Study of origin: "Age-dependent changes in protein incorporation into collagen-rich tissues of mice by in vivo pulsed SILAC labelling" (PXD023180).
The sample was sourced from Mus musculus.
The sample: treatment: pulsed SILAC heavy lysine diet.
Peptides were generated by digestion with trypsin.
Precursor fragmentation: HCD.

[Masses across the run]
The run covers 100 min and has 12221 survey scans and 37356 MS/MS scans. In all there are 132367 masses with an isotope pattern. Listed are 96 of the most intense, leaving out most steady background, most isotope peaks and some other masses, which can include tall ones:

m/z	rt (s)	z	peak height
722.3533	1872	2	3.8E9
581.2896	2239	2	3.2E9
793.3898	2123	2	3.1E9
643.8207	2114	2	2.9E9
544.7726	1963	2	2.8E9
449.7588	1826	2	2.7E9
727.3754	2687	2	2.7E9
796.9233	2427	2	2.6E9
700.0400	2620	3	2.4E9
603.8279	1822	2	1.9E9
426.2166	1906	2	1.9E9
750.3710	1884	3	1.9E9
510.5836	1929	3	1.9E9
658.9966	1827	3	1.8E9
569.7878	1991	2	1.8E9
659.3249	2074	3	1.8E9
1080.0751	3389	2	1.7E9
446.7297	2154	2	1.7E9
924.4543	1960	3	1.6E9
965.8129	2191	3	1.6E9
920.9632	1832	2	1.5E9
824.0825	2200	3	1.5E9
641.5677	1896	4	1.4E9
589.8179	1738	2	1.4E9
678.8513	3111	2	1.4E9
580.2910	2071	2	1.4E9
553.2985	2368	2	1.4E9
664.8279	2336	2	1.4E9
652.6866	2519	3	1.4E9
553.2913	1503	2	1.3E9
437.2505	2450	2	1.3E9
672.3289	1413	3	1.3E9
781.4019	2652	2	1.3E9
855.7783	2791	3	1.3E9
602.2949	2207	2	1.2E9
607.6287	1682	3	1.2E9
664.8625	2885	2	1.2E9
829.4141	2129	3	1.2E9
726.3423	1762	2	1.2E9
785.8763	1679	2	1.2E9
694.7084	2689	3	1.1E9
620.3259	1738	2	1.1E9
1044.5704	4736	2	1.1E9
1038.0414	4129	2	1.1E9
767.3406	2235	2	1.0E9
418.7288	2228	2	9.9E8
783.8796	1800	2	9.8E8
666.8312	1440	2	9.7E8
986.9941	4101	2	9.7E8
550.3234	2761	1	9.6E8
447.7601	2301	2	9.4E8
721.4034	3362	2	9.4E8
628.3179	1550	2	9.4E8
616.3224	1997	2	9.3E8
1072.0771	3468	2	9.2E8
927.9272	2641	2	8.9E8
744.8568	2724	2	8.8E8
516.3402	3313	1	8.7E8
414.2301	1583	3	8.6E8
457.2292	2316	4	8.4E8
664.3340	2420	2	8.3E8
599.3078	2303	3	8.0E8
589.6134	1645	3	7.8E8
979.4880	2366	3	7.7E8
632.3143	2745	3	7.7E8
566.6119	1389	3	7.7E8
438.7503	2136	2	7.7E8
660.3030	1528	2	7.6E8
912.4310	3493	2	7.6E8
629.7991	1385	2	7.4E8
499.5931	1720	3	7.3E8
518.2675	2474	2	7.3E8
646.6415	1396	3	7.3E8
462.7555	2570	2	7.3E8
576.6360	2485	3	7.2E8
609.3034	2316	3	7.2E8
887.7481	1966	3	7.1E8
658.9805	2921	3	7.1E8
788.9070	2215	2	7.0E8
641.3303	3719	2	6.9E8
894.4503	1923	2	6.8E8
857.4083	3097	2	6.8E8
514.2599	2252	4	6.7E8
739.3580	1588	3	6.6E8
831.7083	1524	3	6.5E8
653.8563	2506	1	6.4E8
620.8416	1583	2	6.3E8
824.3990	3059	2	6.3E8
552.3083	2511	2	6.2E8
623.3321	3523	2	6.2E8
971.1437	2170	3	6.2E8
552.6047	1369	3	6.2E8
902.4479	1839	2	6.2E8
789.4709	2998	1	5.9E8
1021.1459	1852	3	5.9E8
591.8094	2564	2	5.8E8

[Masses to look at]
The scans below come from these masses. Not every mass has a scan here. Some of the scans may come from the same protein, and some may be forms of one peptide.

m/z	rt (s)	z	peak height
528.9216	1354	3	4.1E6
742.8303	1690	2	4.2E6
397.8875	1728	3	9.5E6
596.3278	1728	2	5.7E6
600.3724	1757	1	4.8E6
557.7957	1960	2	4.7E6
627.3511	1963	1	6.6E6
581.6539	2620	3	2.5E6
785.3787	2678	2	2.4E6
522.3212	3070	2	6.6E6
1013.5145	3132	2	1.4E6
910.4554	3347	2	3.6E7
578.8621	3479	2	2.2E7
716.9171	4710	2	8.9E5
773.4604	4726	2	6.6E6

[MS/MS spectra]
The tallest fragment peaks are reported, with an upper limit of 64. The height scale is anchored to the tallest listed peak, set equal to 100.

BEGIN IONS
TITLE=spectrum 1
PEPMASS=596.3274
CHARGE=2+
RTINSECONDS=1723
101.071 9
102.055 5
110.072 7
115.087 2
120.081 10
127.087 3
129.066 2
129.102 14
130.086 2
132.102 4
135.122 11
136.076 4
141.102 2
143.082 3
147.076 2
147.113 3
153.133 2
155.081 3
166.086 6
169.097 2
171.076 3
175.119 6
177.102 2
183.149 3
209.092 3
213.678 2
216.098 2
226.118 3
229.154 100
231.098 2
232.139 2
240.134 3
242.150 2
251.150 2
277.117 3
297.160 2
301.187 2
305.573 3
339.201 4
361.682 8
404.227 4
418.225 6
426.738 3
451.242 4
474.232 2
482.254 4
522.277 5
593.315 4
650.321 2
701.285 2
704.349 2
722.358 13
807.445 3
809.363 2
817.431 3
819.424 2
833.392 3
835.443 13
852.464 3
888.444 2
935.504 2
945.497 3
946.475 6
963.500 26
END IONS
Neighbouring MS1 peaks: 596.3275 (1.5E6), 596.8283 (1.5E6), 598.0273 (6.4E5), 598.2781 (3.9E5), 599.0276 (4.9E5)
Fragment annotation: 132.102 is y1 +L, 229.154 is y2 +P, 451.242 is b4, 522.277 is b5 +A, 593.315 is b6 +A, 297.160 is b6^2, 722.358 is b7 +E, 361.682 is b7^2, 835.443 is b8 +I, 418.225 is b8^2, 963.500 is b9 +Q, 482.254 is b9^2, 339.201 is y3-18, 169.097 is b2-17, 704.349 is b7-18, 817.431 is b8-18, 945.497 is b9-18, 946.475 is b9-17, 807.445 is a8, 935.504 is a9, 115.087 is internal AA-28, 143.082 is internal AA, 226.118 is internal QP, 242.150 is internal IQ, 101.071 is Q immonium, 102.055 is E immonium, 110.072 is H immonium
Interpretation: KGQHAAEIQPL
Conf.: 99%
Protein: Myoglobin (Mb, P04247)

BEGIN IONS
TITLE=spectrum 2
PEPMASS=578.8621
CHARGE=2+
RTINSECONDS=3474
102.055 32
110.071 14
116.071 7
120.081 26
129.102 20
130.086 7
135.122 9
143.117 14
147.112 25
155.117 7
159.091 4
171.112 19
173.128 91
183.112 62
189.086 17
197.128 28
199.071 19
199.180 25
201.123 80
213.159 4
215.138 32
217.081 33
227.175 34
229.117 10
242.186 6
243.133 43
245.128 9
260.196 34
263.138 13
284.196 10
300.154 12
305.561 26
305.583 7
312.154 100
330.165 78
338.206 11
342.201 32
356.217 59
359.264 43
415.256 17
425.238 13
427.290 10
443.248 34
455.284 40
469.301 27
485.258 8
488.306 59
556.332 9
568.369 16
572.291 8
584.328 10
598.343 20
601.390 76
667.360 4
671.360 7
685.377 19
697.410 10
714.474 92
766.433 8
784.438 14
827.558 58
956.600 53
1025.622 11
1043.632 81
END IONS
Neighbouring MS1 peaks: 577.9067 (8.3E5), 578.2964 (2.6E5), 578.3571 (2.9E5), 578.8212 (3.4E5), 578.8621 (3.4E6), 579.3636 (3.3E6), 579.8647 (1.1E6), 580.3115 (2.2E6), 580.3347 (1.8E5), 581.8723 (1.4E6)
Fragment annotation: 147.112 is y1 +K, 260.196 is y2 +L, 359.264 is y3 +V, 488.306 is y4 +E, 601.390 is y5 +I, 714.474 is y6 +I, 827.558 is y7 +I, 956.600 is y8 +E, 1043.632 is y9 +S, 201.123 is b2 +IS, 330.165 is b3 +E, 443.248 is b4 +I, 556.332 is b5 +I, 129.102 is y1-18, 130.086 is y1-17, 242.186 is y2-18, 1025.622 is y9-18, 183.112 is b2-18, 312.154 is b3-18, 425.238 is b4-18, 173.128 is a2, 415.256 is a4, 189.086 is internal SE-28, 199.071 is internal SE-18, 199.180 is internal II-28, 213.159 is internal VL, 215.138 is internal EI-28, 217.081 is internal SE, 227.175 is internal II, 229.117 is internal EV, 243.133 is internal EI, 338.206 is internal EII-18, 342.201 is internal IEV, 356.217 is internal EII, 455.284 is internal IIEV, 469.301 is internal EIII, 102.055 is E immonium
Interpretation: ISEIIIEVLK
Conf.: 99%
Protein: Myoglobin (Mb, P04247)

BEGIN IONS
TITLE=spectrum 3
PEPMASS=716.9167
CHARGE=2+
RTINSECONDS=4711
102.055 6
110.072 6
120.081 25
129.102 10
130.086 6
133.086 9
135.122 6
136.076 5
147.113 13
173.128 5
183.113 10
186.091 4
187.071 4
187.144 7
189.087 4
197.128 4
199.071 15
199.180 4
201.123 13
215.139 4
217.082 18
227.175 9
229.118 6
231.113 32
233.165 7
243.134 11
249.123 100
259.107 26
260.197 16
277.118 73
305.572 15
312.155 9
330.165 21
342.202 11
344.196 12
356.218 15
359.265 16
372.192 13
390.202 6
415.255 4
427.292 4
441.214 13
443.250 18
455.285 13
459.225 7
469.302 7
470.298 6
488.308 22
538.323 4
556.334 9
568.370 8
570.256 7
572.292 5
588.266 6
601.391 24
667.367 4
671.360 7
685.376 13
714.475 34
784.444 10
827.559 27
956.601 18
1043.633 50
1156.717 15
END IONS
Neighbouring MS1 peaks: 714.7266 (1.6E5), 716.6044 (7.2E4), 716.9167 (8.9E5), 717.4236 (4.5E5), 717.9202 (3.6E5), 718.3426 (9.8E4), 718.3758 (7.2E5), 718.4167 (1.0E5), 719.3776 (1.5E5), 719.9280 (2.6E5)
Relative to scan 2, the neutral mass is about 276.11 Da heavier. The peaks in common include scan 2's y2, y3, y4, y5, y6, y7, y8 and y9.
Fragment annotation: 147.113 is y1 +K, 260.197 is y2 +L, 359.265 is y3 +V, 488.308 is y4 +E, 601.391 is y5 +I, 714.475 is y6 +I, 827.559 is y7 +I, 956.601 is y8 +E, 1043.633 is y9 +S, 1156.717 is y10 +I, 277.118 is b2 +EF, 390.202 is b3 +I, 129.102 is y1-18, 130.086 is y1-17, 470.298 is y4-18, 259.107 is b2-18, 372.192 is b3-18, 459.225 is b4-18, 588.266 is b5-18, 102.055 is a1, 249.123 is a2, 173.128 is internal IS-28, 183.113 is internal IS-18, 189.087 is internal SE-28, 199.071 is internal SE-18, 199.180 is internal II-28, 201.123 is internal IS, 215.139 is internal EI-28, 217.082 is internal SE, 227.175 is internal II, 229.118 is internal EV, 243.134 is internal EI, 312.155 is internal ISE-18, 330.165 is internal ISE, 342.202 is internal IEV, 356.218 is internal EII, 443.250 is internal ISEI, 455.285 is internal IIEV, 469.302 is internal EIII, 120.081 is F immonium
Interpretation: EFISEIIIEVLK
Conf.: 99%
Protein: Myoglobin (Mb, P04247)

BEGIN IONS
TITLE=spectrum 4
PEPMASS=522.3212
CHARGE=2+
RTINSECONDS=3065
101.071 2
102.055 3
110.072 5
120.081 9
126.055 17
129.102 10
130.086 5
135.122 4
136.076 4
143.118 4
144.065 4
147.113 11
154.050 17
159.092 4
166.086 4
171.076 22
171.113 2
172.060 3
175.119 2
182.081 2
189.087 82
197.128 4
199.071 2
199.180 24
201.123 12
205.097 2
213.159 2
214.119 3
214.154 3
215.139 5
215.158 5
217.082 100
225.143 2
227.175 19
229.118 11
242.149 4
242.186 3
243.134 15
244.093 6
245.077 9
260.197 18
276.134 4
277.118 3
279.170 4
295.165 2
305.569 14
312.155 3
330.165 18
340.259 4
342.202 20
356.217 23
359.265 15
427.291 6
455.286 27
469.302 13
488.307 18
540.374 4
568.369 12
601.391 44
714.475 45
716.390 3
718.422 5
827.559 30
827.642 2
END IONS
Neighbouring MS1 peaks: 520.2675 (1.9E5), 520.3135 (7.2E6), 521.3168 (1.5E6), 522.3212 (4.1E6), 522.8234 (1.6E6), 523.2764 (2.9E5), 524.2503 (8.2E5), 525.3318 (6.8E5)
Compared with scan 2, this peptide measures about 113.08 Da lighter. Recurring here: scan 2's y1, y2, y3, y4, y5, y6 and y7. Shifted by that mass: that scan's b3 to 217.082 (b2 here), b4 to 330.165 (b3 here).
Fragment annotation: 147.113 is y1 +K, 260.197 is y2 +L, 359.265 is y3 +V, 488.307 is y4 +E, 601.391 is y5 +I, 714.475 is y6 +I, 827.559 is y7 +I, 217.082 is b2 +SE, 330.165 is b3 +I, 129.102 is y1-18, 130.086 is y1-17, 242.186 is y2-18, 199.071 is b2-18, 312.155 is b3-18, 189.087 is a2, 199.180 is internal II-28, 201.123 is internal EV-28, 213.159 is internal VL, 215.139 is internal EI-28, 227.175 is internal II, 229.118 is internal EV, 243.134 is internal EI, 340.259 is internal III, 342.202 is internal IEV, 356.217 is internal EII, 455.286 is internal IIEV, 469.302 is internal EIII, 102.055 is E immonium
Interpretation: SEIIIEVLK
Conf.: 99%
Protein: Myoglobin (Mb, P04247)

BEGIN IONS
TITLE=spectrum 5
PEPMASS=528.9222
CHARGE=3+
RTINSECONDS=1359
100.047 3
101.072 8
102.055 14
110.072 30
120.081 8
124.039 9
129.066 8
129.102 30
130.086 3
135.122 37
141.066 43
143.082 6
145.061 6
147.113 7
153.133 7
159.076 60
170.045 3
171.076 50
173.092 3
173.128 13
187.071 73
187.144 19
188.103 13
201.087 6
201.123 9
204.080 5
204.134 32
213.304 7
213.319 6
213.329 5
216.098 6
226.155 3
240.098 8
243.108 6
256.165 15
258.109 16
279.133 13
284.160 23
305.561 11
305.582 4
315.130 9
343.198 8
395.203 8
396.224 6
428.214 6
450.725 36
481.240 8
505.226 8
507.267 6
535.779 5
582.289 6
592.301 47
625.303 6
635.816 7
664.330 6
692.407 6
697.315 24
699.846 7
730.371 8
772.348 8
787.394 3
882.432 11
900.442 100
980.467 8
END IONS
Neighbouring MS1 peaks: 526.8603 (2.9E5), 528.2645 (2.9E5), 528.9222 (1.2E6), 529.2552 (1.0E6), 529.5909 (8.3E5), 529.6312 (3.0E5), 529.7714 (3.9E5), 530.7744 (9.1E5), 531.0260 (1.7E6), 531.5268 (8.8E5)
Fragment annotation: no ion series assigned
Interpretation: not identified

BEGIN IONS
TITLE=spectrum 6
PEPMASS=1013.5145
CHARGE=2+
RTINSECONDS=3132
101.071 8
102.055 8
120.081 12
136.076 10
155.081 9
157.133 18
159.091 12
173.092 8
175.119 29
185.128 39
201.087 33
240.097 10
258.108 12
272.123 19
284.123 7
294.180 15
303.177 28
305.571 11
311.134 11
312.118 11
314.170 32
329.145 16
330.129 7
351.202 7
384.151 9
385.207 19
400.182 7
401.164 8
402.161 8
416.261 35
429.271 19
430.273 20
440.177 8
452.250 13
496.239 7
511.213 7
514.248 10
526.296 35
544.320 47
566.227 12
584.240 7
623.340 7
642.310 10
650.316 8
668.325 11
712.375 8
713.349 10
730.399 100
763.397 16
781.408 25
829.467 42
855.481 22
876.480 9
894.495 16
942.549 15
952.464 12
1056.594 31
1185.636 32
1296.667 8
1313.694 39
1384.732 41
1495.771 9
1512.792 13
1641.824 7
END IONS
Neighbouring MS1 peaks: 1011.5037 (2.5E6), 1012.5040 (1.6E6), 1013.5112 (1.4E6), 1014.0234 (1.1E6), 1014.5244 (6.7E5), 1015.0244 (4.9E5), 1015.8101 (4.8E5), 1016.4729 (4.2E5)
Fragment annotation: 175.119 is y1 +R, 303.177 is y2 +Q, 416.261 is y3 +L, 544.320 is y4 +Q, 730.399 is y5 +W, 829.467 is y6 +V, 942.549 is y7 +L, 1056.594 is y8 +N, 1185.636 is y9 +E, 1313.694 is y10 +Q, 1384.732 is y11 +A, 1512.792 is y12 +Q, 1641.824 is y13 +E, 185.128 is b2 +LA, 314.170 is b3 +E, 385.207 is b4 +A, 514.248 is b5 +E, 642.310 is b6 +Q, 713.349 is b7 +A, 1495.771 is y12-17, 496.239 is b5-18, 157.133 is a2, 173.092 is internal AE-28, 201.087 is internal AE, 240.097 is internal EQ-18, 258.108 is internal EQ, 272.123 is internal AEA, 311.134 is internal AEQ-18, 312.118 is internal EAE-18, 329.145 is internal AEQ, 330.129 is internal EAE, 400.182 is internal AEQA, 401.164 is internal AEAE, 101.071 is Q immonium, 102.055 is E immonium, 159.091 is W immonium
Interpretation: LAEAEQAQENLVWQLQR
Conf.: 90%
Protein: Coiled-coil domain-containing protein 194 (Ccdc194, A0A140LIT1)

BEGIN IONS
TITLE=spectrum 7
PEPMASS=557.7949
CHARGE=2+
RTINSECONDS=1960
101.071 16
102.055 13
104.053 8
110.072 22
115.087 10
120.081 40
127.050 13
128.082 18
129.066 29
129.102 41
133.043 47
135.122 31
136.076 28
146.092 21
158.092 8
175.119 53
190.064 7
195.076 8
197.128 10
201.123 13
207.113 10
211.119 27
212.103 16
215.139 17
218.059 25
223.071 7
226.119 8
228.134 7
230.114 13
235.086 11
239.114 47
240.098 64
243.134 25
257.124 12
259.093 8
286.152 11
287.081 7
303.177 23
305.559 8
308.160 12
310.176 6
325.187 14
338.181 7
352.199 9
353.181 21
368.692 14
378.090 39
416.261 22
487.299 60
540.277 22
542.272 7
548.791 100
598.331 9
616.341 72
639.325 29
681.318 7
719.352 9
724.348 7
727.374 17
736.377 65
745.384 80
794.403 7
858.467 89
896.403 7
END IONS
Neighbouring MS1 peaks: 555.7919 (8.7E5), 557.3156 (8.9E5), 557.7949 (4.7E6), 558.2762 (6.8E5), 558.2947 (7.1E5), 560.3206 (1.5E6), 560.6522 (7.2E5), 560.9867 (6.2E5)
Fragment annotation: 175.119 is y1 +R, 303.177 is y2 +Q, 416.261 is y3 +L, 487.299 is y4 +A, 616.341 is y5 +E, 745.384 is y6 +E, 858.467 is y7 +L, 257.124 is b2 +QQ, 158.092 is y1-17, 286.152 is y2-17, 598.331 is y5-18, 727.374 is y6-18, 239.114 is b2-18, 240.098 is b2-17, 352.199 is b3-18, 353.181 is b3-17, 681.318 is b6-18, 794.403 is b7-18, 101.071 is a1, 548.791 is parent-18^2, 215.139 is internal LE-28, 243.134 is internal LE, 259.093 is internal EE, 102.055 is E immonium
Interpretation: QQLEEALQR
Conf.: 99%
Protein: Coiled-coil domain-containing protein 194 (Ccdc194, A0A140LIT1)

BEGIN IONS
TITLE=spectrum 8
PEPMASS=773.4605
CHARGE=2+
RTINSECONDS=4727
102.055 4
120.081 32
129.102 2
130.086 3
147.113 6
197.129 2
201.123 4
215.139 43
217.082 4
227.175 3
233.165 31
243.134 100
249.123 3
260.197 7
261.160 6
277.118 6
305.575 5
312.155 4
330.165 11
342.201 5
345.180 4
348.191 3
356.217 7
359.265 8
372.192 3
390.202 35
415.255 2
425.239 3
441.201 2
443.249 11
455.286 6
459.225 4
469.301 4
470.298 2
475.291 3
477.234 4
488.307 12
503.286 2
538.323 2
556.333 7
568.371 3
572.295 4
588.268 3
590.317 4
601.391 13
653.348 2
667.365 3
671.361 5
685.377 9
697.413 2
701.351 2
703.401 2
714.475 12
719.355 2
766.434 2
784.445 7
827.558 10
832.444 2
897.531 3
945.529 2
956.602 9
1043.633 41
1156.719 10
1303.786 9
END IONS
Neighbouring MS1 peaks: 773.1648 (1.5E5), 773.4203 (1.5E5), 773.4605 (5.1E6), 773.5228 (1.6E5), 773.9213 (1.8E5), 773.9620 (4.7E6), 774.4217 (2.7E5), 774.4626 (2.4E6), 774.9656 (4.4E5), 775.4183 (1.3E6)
Compared with scan 3, this peptide measures about 113.09 Da heavier. Shared peaks include that scan's y3, y4, y5, y6, y7, y8, y9 and y10. Shifted by that mass: that scan's b2 to 390.202 (b3 here), b3 to 503.286 (b4 here).
Fragment annotation: 147.113 is y1 +K, 260.197 is y2 +L, 359.265 is y3 +V, 488.307 is y4 +E, 601.391 is y5 +I, 714.475 is y6 +I, 827.558 is y7 +I, 956.602 is y8 +E, 1043.633 is y9 +S, 1156.719 is y10 +I, 1303.786 is y11 +F, 243.134 is b2 +LE, 390.202 is b3 +F, 503.286 is b4 +I, 590.317 is b5 +S, 719.355 is b6 +E, 832.444 is b7 +I, 945.529 is b8 +I, 129.102 is y1-18, 130.086 is y1-17, 470.298 is y4-18, 372.192 is b3-18, 701.351 is b6-18, 215.139 is a2, 475.291 is a4, 201.123 is internal IS, 217.082 is internal SE, 227.175 is internal II, 233.165 is internal FI-28, 249.123 is internal EF-28, 261.160 is internal FI, 277.118 is internal EF, 312.155 is internal ISE-18, 330.165 is internal ISE, 342.201 is internal IEV, 348.191 is internal FIS, 356.217 is internal EII, 443.249 is internal ISEI, 455.286 is internal IIEV, 469.301 is internal EIII, 477.234 is internal EFIS, 102.055 is E immonium, 120.081 is F immonium
Interpretation: LEFISEIIIEVLK
Conf.: 99%
Protein: Myoglobin (Mb, P04247)

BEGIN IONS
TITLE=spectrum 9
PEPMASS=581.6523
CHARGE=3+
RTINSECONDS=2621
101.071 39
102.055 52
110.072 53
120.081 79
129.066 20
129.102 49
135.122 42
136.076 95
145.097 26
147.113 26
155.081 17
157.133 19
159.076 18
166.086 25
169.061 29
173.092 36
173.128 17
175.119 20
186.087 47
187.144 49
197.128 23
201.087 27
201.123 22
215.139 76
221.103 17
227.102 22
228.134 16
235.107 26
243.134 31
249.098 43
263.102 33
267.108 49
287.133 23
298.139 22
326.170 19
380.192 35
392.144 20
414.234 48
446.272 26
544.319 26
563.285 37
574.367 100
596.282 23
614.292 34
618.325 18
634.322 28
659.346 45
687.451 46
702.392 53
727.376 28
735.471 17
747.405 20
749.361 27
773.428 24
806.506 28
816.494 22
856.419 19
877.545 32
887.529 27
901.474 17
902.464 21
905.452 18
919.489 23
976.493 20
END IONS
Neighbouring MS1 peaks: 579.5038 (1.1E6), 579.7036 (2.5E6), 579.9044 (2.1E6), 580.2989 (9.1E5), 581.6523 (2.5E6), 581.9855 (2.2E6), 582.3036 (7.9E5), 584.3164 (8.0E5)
Fragment annotation: 147.113 is y1 +K, 574.367 is y5, 687.451 is y6 +L, 816.494 is y7 +E, 887.529 is y8 +A, 267.108 is b2 +EH, 380.192 is b3 +I, 614.292 is b5 +YA, 727.376 is b6 +L, 856.419 is b7 +E, 129.102 is y1-18, 249.098 is b2-18, 596.282 is b5-18, 102.055 is a1, 110.072 is H immonium, 136.076 is Y immonium
Interpretation: EHIYALEAELGTLRK
Conf.: 99%
Protein: Coiled-coil domain-containing protein 194 (Ccdc194, A0A140LIT1)

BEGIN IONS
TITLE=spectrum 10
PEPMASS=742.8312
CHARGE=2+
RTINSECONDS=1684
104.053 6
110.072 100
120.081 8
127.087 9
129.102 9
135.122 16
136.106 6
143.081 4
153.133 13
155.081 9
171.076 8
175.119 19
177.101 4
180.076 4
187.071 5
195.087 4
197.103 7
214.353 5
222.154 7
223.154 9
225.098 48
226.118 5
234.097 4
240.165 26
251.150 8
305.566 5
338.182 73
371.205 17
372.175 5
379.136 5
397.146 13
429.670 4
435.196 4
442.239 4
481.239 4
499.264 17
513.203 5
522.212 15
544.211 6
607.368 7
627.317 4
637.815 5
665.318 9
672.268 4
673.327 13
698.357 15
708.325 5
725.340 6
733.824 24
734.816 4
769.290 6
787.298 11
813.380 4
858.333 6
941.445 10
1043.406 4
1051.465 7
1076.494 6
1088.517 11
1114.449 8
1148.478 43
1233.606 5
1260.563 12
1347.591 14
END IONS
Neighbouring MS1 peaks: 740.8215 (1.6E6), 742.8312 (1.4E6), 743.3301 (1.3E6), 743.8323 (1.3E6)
Fragment annotation: 153.133 is y1 +K[+6.0201], 240.165 is y2 +S, 371.205 is y3 +M, 442.239 is y4 +A, 499.264 is y5 +G, 627.317 is y6 +Q, 698.357 is y7 +A, 813.380 is y8 +D, 941.445 is y10 +GA, 1088.517 is y11 +F, 1260.563 is y13 +GD, 1347.591 is y14 +S, 225.098 is b2 +HS, 397.146 is b4 +GD, 544.211 is b5 +F, 672.268 is b7 +GA, 787.298 is b8 +D, 858.333 is b9 +A, 429.670 is b9^2, 1043.406 is b11 +QG, 522.212 is b11^2, 1114.449 is b12 +A, 135.122 is y1-18, 136.106 is y1-17, 222.154 is y2-18, 379.136 is b4-18, 769.290 is b8-18, 513.203 is b11-18^2, 197.103 is a2, 733.824 is parent-18^2, 187.071 is internal AD, 104.053 is M immonium, 110.072 is H immonium, 120.081 is F immonium
Interpretation: HSGDFGADAQGAMSK[+6.0201]
Conf.: 99%
Protein: Myoglobin (Mb, P04247)

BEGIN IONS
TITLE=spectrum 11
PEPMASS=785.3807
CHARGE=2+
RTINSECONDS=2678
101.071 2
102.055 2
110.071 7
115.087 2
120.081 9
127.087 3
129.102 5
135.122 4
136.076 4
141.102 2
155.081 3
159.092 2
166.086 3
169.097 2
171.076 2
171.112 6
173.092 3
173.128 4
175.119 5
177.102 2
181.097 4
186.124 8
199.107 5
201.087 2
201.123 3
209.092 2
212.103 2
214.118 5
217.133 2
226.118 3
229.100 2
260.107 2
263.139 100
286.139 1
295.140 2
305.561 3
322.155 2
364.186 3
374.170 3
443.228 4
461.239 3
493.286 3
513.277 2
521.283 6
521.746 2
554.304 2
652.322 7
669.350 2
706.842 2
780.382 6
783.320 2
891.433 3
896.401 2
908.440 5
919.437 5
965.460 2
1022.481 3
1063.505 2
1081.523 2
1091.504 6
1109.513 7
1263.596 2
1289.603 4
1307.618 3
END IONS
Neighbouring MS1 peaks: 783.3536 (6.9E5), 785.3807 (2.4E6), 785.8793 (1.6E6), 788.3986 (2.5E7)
Fragment annotation: 166.086 is y1 +F, 263.139 is y2 +P, 364.186 is y3 +T, 461.239 is y4 +P, 214.118 is b2 +NV, 521.283 is b5 +LGH, 652.322 is b6 +M, 780.382 is b7 +Q, 908.440 is b8 +Q, 965.460 is b9 +G, 1022.481 is b10 +G, 1109.513 is b11 +S, 1307.618 is b13 +PT, 443.228 is y4-18, 1091.504 is b11-18, 1289.603 is b13-18, 186.124 is a2, 493.286 is a5, 1081.523 is a11, 171.112 is internal LG, 181.097 is internal PT-18, 199.107 is internal PT, 260.107 is internal MQ, 286.139 is internal SPT, 101.071 is Q immonium, 110.071 is H immonium, 120.081 is F immonium
Interpretation: NVLGHMQQGGSPTPF
Conf.: 99%
Protein: ATP-dependent 6-phosphofructokinase, muscle type (Pfkm, P47857)

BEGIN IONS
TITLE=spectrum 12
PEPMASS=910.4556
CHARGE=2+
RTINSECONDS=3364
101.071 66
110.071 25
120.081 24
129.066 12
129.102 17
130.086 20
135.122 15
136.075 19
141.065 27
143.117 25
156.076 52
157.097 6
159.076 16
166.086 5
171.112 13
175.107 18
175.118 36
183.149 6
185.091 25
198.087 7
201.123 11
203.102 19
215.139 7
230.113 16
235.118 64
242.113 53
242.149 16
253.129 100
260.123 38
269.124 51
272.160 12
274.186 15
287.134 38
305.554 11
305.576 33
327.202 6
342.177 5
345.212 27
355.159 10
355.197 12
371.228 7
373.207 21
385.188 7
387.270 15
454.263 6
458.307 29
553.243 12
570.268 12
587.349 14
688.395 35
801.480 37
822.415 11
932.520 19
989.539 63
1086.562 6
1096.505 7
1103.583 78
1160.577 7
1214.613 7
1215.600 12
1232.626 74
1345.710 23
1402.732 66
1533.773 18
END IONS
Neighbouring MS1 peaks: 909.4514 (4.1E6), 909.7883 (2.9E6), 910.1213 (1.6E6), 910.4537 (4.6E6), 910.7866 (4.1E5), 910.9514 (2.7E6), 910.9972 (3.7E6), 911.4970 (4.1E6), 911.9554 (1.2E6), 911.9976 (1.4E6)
Fragment annotation: 175.118 is y1 +R, 274.186 is y2 +V, 387.270 is y3 +L, 458.307 is y4 +A, 587.349 is y5 +E, 688.395 is y6 +T, 801.480 is y7 +L, 932.520 is y8 +M, 989.539 is y9 +G, 1103.583 is y10 +N, 1232.626 is y11 +E, 1345.710 is y12 +L, 1402.732 is y13 +G, 1533.773 is y14 +M, 159.076 is b2 +GT, 287.134 is b3 +Q, 1086.562 is y10-17, 1214.613 is y11-18, 1215.600 is y11-17, 822.415 is y15-18^2, 141.065 is b2-18, 269.124 is b3-18, 570.268 is b6-18, 143.117 is internal GL-28, 171.112 is internal GL, 215.139 is internal LT, 230.113 is internal TQ, 101.071 is Q immonium
Interpretation: GTQMGLENGMLTEALVR
Conf.: 99%
Protein: Coiled-coil domain-containing protein 194 (Ccdc194, A0A140LIT1)

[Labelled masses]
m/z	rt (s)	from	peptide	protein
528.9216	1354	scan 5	no label	-
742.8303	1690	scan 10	HSGDFGADAQGAMSK[+6.0201]	Mb
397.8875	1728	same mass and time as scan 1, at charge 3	KGQHAAEIQPL	Mb
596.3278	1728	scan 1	KGQHAAEIQPL	Mb
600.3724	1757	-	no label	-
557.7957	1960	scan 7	QQLEEALQR	Ccdc194
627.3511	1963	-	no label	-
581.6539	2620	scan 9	EHIYALEAELGTLRK	Ccdc194
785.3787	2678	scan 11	NVLGHMQQGGSPTPF	Pfkm
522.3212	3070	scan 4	SEIIIEVLK	Mb
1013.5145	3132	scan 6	LAEAEQAQENLVWQLQR	Ccdc194
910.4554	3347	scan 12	GTQMGLENGMLTEALVR	Ccdc194
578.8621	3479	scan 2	ISEIIIEVLK	Mb
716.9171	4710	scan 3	EFISEIIIEVLK	Mb
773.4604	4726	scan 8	LEFISEIIIEVLK	Mb

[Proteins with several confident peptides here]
- Scans 1, 2, 3, 4, 8 and 10: 6 peptides of Myoglobin (Mb, P04247). These scans cover residues 80-90, 105-117 and 120-134 of its 154 residues.
- Scans 6, 7, 9 and 12: 4 peptides of Coiled-coil domain-containing protein 194 (Ccdc194, A0A140LIT1). These scans cover residues 74-90, 130-146, 156-164 and 184-198 of its 234 residues.